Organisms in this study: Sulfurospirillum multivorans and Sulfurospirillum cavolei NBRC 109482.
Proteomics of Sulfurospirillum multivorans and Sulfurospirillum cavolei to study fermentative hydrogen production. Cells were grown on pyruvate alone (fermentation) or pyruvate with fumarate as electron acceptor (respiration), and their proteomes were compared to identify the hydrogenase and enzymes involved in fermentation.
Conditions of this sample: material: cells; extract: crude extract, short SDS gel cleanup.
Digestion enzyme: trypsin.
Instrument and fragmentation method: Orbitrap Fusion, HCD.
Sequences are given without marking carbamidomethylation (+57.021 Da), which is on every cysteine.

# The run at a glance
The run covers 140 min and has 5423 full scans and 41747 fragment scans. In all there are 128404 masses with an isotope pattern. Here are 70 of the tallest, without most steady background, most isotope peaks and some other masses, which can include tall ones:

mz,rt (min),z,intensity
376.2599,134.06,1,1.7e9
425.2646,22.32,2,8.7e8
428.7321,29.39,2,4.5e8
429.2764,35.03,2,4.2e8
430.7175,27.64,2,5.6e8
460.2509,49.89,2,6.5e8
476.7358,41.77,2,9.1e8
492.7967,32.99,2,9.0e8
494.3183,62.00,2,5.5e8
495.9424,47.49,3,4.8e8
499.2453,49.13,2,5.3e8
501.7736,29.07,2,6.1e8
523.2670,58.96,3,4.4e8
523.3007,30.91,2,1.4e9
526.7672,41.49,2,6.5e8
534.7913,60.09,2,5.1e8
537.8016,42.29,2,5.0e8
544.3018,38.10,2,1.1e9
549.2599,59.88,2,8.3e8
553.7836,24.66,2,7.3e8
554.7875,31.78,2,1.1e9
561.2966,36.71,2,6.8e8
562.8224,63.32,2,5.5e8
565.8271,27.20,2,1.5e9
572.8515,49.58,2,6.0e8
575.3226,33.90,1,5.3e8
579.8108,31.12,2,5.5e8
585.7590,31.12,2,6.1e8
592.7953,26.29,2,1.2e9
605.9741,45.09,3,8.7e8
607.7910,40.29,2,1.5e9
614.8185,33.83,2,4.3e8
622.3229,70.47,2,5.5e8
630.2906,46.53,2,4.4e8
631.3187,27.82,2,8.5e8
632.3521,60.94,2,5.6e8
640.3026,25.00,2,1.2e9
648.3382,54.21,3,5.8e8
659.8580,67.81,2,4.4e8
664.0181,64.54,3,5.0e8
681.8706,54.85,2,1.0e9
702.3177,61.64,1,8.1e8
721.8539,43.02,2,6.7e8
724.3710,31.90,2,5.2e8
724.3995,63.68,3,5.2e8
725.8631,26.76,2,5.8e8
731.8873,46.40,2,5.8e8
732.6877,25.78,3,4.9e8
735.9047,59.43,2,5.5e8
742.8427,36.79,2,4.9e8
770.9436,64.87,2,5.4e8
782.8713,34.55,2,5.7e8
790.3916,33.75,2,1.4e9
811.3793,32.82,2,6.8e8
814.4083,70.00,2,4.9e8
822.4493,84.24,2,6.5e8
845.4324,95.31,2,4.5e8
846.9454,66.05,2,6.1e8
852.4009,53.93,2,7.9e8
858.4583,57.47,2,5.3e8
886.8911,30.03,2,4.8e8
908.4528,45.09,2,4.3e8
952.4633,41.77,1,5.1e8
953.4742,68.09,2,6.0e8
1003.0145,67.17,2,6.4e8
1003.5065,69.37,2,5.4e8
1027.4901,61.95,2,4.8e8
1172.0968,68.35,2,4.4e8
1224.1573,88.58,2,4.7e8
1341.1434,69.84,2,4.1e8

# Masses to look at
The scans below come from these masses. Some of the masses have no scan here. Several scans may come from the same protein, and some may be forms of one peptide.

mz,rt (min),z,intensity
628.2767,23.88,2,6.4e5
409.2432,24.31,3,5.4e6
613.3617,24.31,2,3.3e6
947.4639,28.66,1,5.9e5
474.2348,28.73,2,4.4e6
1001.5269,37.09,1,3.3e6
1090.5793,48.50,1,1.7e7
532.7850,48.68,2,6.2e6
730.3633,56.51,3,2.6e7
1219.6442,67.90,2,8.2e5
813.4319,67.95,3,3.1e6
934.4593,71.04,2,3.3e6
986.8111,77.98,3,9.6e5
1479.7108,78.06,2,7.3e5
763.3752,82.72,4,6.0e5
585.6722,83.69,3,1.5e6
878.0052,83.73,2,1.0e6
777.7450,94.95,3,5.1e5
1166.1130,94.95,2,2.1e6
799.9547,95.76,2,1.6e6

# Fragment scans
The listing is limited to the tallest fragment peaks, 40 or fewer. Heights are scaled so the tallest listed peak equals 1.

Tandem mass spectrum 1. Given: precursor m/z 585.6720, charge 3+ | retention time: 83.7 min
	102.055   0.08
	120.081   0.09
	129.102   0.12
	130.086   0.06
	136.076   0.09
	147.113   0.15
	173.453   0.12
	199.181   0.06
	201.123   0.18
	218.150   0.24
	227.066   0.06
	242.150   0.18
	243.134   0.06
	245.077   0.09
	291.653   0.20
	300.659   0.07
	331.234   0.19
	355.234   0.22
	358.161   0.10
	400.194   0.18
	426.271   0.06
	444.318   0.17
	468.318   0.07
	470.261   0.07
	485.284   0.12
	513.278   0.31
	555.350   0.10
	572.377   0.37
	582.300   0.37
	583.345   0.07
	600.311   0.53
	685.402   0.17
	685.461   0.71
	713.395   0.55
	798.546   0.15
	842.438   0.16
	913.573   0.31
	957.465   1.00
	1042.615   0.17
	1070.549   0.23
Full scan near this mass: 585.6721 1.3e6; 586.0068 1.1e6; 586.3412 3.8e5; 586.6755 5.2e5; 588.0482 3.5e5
Shortlist: {"RENISLEDIIQIIAK": "99%"}
Interpreted peaks:
imm(E)	102.055
y1-H2O	129.102
y1-NH3	130.086
y1	147.113
y2-NH3	201.123
y2	218.150
int(ED-H2O)	227.066
int(IQ)	242.150
int(LE)	243.134
int(ED)	245.077
b5-H2O²⁺	291.653
b5²⁺	300.659
y3	331.234
int(IIQ)	355.234
int(LED)	358.161
b3	400.194
int(QIIA)	426.271
y4	444.318
int(IIQI)	468.318
int(DIIQ)	470.261
a4	485.284
b4	513.278
y5-NH3	555.350
y5	572.377
b5-H2O	582.300
b5	600.311
a6	685.402
y6	685.461
b6	713.395
y7	798.546
b7	842.438
y8	913.573
b8	957.465
y9	1042.615
b9	1070.549

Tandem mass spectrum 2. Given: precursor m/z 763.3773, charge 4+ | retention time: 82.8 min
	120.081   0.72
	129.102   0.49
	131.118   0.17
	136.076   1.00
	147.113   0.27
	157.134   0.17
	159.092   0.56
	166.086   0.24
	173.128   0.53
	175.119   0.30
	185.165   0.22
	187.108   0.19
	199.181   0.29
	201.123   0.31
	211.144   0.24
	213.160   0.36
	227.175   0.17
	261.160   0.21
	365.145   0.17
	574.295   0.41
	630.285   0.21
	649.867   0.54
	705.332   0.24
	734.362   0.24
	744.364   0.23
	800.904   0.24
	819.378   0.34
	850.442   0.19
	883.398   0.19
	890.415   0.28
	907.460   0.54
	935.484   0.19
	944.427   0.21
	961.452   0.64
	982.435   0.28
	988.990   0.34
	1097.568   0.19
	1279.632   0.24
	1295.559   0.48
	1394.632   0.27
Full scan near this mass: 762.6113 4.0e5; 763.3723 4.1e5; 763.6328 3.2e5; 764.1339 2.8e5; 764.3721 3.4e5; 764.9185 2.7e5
Shortlist: {"KKCELDGINLNSDIVNYIAANMGDNIR": "90%"}
Interpreted peaks:
b2²⁺	129.102
imm(Y)	136.076
y1	175.119
int(IV-CO)	185.165
int(IV)	213.160
y5	574.295
y6	705.332
b13²⁺	744.364
b14²⁺	800.904
y7	819.378
b15²⁺	850.442
y8	890.415
b16²⁺	907.460
y9-NH3	944.427
y9	961.452
b17²⁺	988.990

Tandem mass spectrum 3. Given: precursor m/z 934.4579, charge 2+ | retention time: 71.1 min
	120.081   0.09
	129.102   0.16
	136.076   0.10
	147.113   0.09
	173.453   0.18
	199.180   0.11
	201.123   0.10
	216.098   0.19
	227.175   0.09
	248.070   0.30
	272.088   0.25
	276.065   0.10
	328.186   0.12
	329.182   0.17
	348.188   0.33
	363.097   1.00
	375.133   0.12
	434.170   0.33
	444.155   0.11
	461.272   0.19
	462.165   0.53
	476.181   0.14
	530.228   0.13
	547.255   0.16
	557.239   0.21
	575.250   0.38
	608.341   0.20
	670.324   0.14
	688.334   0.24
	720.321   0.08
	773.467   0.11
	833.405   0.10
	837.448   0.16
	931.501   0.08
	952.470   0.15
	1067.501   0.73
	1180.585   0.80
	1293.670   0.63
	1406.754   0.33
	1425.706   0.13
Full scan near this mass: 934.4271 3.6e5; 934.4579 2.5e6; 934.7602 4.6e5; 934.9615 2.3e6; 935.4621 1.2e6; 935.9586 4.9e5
Shortlist: {"SCDVLLIDDTQFLSNK": "99%"}
Interpreted peaks:
imm(F)	120.081
y1-H2O	129.102
y1	147.113
int(LL-CO)	199.180
int(LS)	201.123
int(LL)	227.175
b2	248.070
int(CD)	276.065
int(DVL)	328.186
y3	348.188
b3	363.097
int(CDV)	375.133
a4	434.170
b4-H2O	444.155
y4	461.272
b4	462.165
a5	547.255
b5-H2O	557.239
b5	575.250
y5	608.341
b6-H2O	670.324
b6	688.334
y7	837.448
y8	952.470
y9	1067.501
y10	1180.585
y11	1293.670
y12	1406.754

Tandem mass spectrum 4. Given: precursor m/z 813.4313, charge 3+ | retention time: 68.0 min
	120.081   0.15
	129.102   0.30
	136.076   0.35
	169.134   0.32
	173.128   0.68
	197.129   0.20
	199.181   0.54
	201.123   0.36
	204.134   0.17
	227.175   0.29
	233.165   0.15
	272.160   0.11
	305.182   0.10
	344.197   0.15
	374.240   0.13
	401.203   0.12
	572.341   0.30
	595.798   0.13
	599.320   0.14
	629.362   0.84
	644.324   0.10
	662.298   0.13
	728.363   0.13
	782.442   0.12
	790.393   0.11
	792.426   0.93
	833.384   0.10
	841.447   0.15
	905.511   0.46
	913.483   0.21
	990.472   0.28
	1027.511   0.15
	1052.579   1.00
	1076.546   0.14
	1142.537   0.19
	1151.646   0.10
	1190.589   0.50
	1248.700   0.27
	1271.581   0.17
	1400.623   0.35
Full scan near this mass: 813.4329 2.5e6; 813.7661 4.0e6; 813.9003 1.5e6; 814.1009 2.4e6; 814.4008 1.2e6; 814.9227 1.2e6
Shortlist: {"SIAEKPGVMYNPVFIYGPTGLGK": "99%"}
Interpreted peaks:
imm(F)	120.081
y1-H2O	129.102
imm(Y)	136.076
int(PV-CO)	169.134
a2	173.128
int(PV)	197.129
b2	201.123
y2	204.134
b3	272.160
int(PVF)	344.197
y4	374.240
b4	401.203
y6	572.341
b11²⁺	595.798
y7	629.362
b12²⁺	644.324
int(PGVMYN)	662.298
b8	782.442
y8	792.426
y9	905.511
b9	913.483
y10	1052.579
b10	1076.546
y11	1151.646
b11	1190.589
y12	1248.700
Looks chimeric with: LIEEDGELEFFTGK [z=2] - b2 227.175, y3 305.182, y5 599.320, y6 728.363, y7 841.447, y9 1027.511, y10 1142.537, y11 1271.581, y12 1400.623

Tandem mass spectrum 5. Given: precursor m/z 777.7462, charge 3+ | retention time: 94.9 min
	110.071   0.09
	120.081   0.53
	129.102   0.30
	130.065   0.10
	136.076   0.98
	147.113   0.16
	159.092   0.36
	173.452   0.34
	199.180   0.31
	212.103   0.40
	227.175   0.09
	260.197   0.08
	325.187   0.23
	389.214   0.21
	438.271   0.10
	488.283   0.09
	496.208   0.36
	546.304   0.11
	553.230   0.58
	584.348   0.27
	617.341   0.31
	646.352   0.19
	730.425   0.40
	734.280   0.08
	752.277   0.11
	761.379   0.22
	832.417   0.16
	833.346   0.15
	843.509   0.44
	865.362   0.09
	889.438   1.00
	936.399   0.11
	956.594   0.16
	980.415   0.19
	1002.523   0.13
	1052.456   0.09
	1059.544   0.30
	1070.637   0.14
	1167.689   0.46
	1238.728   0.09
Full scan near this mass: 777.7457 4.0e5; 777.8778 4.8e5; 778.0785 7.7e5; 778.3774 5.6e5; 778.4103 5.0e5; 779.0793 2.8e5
Shortlist: {"ASNSDQMVFLAPNILIANWVK": "99%"}
Interpreted peaks:
imm(F)	120.081
y1-H2O	129.102
y1	147.113
imm(W)	159.092
int(PNI)	325.187
int(PNIL)	438.271
y4	546.304
y10²⁺	584.348
y5	617.341
y6	730.425
b7	734.280
b8	833.346
y7	843.509
y8	956.594
b9	980.415
y9	1070.637
y10	1167.689
y11	1238.728

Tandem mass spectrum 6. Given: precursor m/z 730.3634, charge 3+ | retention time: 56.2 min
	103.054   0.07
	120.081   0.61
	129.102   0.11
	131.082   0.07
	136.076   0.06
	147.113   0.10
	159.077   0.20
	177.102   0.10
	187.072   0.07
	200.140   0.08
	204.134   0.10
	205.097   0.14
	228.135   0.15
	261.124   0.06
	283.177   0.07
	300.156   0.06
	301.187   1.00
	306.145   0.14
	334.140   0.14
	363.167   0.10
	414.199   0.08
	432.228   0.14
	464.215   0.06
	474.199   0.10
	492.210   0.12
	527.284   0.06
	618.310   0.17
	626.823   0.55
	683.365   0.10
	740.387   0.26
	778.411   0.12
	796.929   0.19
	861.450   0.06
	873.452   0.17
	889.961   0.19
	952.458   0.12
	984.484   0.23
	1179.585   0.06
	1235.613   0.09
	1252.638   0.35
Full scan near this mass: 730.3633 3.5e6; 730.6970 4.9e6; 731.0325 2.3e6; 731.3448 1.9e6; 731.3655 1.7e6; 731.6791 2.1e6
Shortlist: unidentified

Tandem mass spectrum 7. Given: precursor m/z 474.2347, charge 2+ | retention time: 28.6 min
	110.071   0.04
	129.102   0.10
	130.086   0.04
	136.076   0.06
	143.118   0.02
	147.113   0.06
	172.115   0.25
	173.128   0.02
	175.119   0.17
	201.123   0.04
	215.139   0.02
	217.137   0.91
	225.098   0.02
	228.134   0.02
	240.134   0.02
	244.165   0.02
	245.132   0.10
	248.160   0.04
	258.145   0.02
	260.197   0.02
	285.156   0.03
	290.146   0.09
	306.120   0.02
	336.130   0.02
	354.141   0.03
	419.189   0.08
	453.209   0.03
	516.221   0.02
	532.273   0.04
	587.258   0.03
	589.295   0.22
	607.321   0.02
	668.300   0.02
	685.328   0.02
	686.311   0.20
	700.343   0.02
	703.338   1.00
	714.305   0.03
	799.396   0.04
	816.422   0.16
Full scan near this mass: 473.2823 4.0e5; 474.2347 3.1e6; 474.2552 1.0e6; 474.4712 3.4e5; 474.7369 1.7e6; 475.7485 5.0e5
Shortlist: {"MINGLEDR": "99%"}
Interpreted peaks:
y1	175.119
a2	217.137
int(IN)	228.134
b2	245.132
int(ING)	285.156
y2	290.146
y3	419.189
y4	532.273
y5	589.295
y6-H2O	685.328
y6-NH3	686.311
y6	703.338
y7-NH3	799.396
y7	816.422

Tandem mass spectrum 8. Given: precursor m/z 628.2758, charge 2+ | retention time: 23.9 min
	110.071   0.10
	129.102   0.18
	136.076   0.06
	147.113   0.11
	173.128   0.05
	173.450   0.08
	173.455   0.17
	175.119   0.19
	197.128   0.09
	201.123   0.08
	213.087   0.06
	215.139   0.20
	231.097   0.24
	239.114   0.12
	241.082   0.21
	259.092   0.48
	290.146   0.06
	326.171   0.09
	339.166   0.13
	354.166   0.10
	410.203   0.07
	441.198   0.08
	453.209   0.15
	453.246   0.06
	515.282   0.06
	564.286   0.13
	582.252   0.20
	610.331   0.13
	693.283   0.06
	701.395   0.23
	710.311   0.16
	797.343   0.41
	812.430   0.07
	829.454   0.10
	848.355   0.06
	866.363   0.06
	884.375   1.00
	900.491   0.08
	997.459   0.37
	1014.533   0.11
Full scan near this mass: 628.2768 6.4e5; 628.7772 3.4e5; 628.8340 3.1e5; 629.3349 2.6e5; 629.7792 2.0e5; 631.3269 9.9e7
Shortlist: {"EEISSQEYDR": "99%"}
Interpreted peaks:
imm(Y)	136.076
int(IS-CO)	173.128
y1	175.119
int(IS)	201.123
a2	231.097
b2-H2O	241.082
b2	259.092
y2	290.146
b3-H2O	354.166
b4-H2O	441.198
y3	453.209
y4	582.252
y5-NH3	693.283
y5	710.311
y6	797.343
y7-H2O	866.363
y7	884.375
y8	997.459
Looks chimeric with: EINAQGQANAIK [z=2] - y1 147.113, y7 701.395, y8 829.454, y9 900.491, y10 1014.533

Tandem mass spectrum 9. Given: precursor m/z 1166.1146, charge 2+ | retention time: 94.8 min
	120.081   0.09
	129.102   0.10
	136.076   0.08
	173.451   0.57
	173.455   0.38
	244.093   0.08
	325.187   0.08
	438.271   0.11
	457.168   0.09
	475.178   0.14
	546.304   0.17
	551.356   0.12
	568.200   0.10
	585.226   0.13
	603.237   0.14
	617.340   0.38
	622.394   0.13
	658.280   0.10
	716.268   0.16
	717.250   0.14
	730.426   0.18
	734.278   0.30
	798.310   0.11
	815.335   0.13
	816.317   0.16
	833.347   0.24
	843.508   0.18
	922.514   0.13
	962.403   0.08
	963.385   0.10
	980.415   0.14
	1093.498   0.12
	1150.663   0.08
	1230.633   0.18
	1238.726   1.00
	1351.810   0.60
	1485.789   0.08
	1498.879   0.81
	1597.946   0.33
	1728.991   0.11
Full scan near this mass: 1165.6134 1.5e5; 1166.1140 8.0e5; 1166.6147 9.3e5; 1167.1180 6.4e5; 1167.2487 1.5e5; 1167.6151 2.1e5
The same neutral mass as scan 5, at another charge and at about the same time. Recurring here: that scan's b7, b8, b9, y4, y5, y6, y7 and y11.
Shortlist: {"ASNSDQMVFLAPNILIANWVK": "99%"}
Interpreted peaks:
imm(F)	120.081
y1-H2O	129.102
int(DQ)	244.093
int(PNI)	325.187
int(PNIL)	438.271
b5-H2O	457.168
b5	475.178
y4	546.304
int(PNILI)	551.356
b6-H2O	585.226
b6	603.237
y5	617.340
int(PNILIA)	622.394
b7-H2O	716.268
b7-NH3	717.250
y6	730.426
b7	734.278
b8-H2O	815.335
b8-NH3	816.317
b8	833.347
y7	843.508
b9-H2O	962.403
b9-NH3	963.385
b9	980.415
b10	1093.498
y10-NH3	1150.663
y11	1238.726
y12	1351.810
y13	1498.879
y14	1597.946
y15	1728.991

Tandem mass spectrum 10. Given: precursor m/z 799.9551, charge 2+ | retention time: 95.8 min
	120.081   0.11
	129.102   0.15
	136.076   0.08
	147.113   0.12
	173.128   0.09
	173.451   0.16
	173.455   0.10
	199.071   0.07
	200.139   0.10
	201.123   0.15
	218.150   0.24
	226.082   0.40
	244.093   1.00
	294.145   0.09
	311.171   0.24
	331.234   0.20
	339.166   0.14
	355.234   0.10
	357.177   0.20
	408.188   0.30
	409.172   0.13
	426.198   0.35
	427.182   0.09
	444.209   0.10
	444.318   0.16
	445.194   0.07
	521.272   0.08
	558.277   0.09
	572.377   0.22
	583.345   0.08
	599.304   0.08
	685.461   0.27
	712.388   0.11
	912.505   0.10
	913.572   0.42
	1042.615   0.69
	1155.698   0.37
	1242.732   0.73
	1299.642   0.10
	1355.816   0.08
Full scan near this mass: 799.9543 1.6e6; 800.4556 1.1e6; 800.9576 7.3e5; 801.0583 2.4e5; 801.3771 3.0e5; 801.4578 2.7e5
Relative to scan 1, this peptide measures about 156.10 Da lighter. The peaks in common include scan 1's y1, y2, y3, y4, y5, y6, y8 and y9. Shifted by that mass: that scan's b3 to 244.093 (b2 here), b4 to 357.177 (b3 here), b5 to 444.209 (b4 here).
Shortlist: {"ENISLEDIIQIIAK": "99%"}
Interpreted peaks:
y1-H2O	129.102
y1	147.113
y2-H2O	200.139
y2-NH3	201.123
y2	218.150
b2-H2O	226.082
b2	244.093
y3	331.234
b3-H2O	339.166
int(IIQ)	355.234
b3	357.177
b4-H2O	426.198
b4-NH3	427.182
b4	444.209
y4	444.318
int(SLED)	445.194
y5	572.377
y6	685.461
y8	913.572
y9	1042.615
y10	1155.698
y11	1242.732
y12	1355.816

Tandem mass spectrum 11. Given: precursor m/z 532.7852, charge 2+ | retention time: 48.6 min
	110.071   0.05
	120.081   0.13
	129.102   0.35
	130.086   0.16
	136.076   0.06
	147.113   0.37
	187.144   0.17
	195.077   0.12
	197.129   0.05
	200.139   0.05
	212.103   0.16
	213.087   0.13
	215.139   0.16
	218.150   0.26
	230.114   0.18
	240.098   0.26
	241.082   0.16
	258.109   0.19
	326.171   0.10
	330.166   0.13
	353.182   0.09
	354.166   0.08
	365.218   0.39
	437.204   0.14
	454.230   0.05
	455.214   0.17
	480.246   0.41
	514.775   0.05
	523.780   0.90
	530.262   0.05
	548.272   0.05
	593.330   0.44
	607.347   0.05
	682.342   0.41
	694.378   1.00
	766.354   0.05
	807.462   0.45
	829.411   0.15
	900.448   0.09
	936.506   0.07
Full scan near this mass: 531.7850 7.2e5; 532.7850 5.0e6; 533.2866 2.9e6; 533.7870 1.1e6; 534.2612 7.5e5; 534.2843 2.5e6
Shortlist: {"QEITLDFAK": "99%"}
Interpreted peaks:
imm(F)	120.081
y1-H2O	129.102
y1-NH3	130.086
y1	147.113
int(IT-CO)	187.144
int(IT-H2O)	197.129
y2-H2O	200.139
int(IT)	215.139
y2	218.150
a2	230.114
b2-H2O	240.098
b2-NH3	241.082
b2	258.109
int(TLD)	330.166
b3-H2O	353.182
b3-NH3	354.166
y3	365.218
b4-H2O	454.230
b4-NH3	455.214
y4	480.246
parent-H2O²⁺	523.780
y5	593.330
b6-H2O	682.342
y6	694.378
y7	807.462
b7-H2O	829.411
b8-H2O	900.448
y8	936.506

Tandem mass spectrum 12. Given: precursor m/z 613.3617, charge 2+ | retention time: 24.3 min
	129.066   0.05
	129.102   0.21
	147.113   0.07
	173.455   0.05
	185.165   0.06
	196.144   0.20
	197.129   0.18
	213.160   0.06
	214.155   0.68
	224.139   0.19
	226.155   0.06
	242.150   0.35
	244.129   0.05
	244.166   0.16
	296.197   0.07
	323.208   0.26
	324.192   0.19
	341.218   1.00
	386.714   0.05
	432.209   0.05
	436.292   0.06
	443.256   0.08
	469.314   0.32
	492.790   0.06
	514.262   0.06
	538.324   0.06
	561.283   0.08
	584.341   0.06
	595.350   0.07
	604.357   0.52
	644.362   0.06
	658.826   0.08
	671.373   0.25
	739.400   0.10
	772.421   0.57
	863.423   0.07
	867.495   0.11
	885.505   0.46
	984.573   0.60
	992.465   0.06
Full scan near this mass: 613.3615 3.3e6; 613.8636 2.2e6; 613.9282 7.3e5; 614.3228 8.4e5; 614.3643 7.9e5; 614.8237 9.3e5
Shortlist: {"QIVLTSDKPPK": "99%"}
Interpreted peaks:
y1-H2O	129.102
y1	147.113
int(IV-CO)	185.165
int(IV)	213.160
a2	214.155
b2-H2O	224.139
y2-H2O	226.155
b2	242.150
int(DK)	244.129
y2	244.166
b3-H2O	323.208
b3-NH3	324.192
b3	341.218
y7²⁺	386.714
int(TSDK)	432.209
b4-H2O	436.292
b8²⁺	443.256
y4	469.314
y9²⁺	492.790
b5-NH3	538.324
y5	584.341
parent-H2O²⁺	604.357
y6	671.373
b7-H2O	739.400
y7	772.421
b8-H2O	867.495
b8	885.505
y9	984.573

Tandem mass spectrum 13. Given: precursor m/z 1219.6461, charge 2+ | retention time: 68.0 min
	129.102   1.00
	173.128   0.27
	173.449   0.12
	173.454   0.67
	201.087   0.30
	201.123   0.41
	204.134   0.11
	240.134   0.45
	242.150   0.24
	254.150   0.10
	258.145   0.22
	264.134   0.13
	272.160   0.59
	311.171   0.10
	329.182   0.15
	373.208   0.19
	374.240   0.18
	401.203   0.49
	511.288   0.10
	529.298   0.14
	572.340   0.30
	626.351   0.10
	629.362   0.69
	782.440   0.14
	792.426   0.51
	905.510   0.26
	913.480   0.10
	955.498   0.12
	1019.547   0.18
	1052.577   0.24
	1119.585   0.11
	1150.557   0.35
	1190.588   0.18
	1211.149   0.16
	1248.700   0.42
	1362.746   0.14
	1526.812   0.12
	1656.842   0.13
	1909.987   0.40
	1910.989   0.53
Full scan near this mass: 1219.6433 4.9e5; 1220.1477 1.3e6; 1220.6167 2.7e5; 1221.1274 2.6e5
The same neutral mass as scan 4, in a different charge state and at about the same time. The peaks in common include that scan's y2, y4, y6, y7, y8, y9, y10 and y12.
Shortlist: {"SIAEKPGVMYNPVFIYGPTGLGK": "99%"}
Interpreted peaks:
y1-H2O	129.102
a2	173.128
int(AE)	201.087
b2	201.123
y2	204.134
int(EK-H2O)	240.134
b3-H2O	254.150
int(EK)	258.145
b3	272.160
int(NPV)	311.171
int(AEK)	329.182
a4	373.208
y4	374.240
b4	401.203
b5-H2O	511.288
b5	529.298
y6	572.340
b6	626.351
y7	629.362
b8	782.440
y8	792.426
y9	905.510
b9	913.480
y18²⁺	955.498
y19²⁺	1019.547
y10	1052.577
y21²⁺	1119.585
b11	1190.588
y12	1248.700
y13	1362.746
y15	1656.842
y18	1909.987
y18 13C	1910.989

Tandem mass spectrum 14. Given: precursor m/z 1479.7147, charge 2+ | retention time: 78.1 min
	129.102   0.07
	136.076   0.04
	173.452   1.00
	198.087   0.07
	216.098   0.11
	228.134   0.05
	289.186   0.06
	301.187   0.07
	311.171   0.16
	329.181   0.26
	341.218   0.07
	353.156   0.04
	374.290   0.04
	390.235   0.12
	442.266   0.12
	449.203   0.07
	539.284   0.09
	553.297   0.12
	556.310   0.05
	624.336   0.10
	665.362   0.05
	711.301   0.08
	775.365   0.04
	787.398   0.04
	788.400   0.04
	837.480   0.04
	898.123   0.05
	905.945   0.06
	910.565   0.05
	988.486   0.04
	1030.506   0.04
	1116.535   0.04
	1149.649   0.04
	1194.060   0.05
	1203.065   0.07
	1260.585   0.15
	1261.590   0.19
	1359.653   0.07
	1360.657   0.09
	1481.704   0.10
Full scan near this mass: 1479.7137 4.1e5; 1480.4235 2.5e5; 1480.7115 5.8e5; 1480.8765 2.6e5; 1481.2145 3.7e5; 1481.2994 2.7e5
Shortlist: {"NTILNPSYTFDSFVVGSSNQYAYTAAK": "90%"}
Interpreted peaks:
y1-H2O	129.102
imm(Y)	136.076
b2-H2O	198.087
b2	216.098
int(LN)	228.134
y3	289.186
a3	301.187
b3-H2O	311.171
b3	329.181
int(ILN)	341.218
y4	390.235
b4	442.266
int(PSYT)	449.203
b5-NH3	539.284
y5	553.297
b5	556.310
y6	624.336
int(PSYTFD)	711.301
y7	787.398
y7 13C	788.400
y10	1116.535
y12	1260.585
y12 13C	1261.590
y13	1359.653
y13 13C	1360.657

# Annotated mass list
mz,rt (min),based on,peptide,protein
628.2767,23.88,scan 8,EEISSQEYDR,dnaA
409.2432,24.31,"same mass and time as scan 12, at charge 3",QIVLTSDKPPK,dnaA
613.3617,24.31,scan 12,QIVLTSDKPPK,dnaA
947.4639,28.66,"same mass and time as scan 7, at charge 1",MINGLEDR,dnaA
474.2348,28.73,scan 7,MINGLEDR,dnaA
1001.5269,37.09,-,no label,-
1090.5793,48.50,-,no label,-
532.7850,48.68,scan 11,QEITLDFAK,dnaA
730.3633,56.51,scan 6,no label,-
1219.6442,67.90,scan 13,SIAEKPGVMYNPVFIYGPTGLGK,dnaA
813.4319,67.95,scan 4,SIAEKPGVMYNPVFIYGPTGLGK,dnaA
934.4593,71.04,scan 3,SCDVLLIDDTQFLSNK,dnaA
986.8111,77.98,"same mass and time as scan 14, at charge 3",NTILNPSYTFDSFVVGSSNQYAYTAAK,dnaA
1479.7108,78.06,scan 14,NTILNPSYTFDSFVVGSSNQYAYTAAK,dnaA
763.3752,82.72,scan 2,KKCELDGINLNSDIVNYIAANMGDNIR,dnaA
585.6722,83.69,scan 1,RENISLEDIIQIIAK,dnaA
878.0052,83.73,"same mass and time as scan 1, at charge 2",RENISLEDIIQIIAK,dnaA
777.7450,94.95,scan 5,ASNSDQMVFLAPNILIANWVK,dnaA
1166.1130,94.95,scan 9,ASNSDQMVFLAPNILIANWVK,dnaA
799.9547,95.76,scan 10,ENISLEDIIQIIAK,dnaA

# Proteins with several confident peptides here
- Scans 1, 2, 3, 4, 5, 7, 8, 9, 10, 11, 12, 13 and 14: 11 peptides of Chromosomal replication initiator protein DnaA (dnaA, A0AA86DY47). These scans cover residues 12-21, 32-52, 102-151, 199-214, 234-252, 279-305, 323-331 and 342-356 of its 441 residues.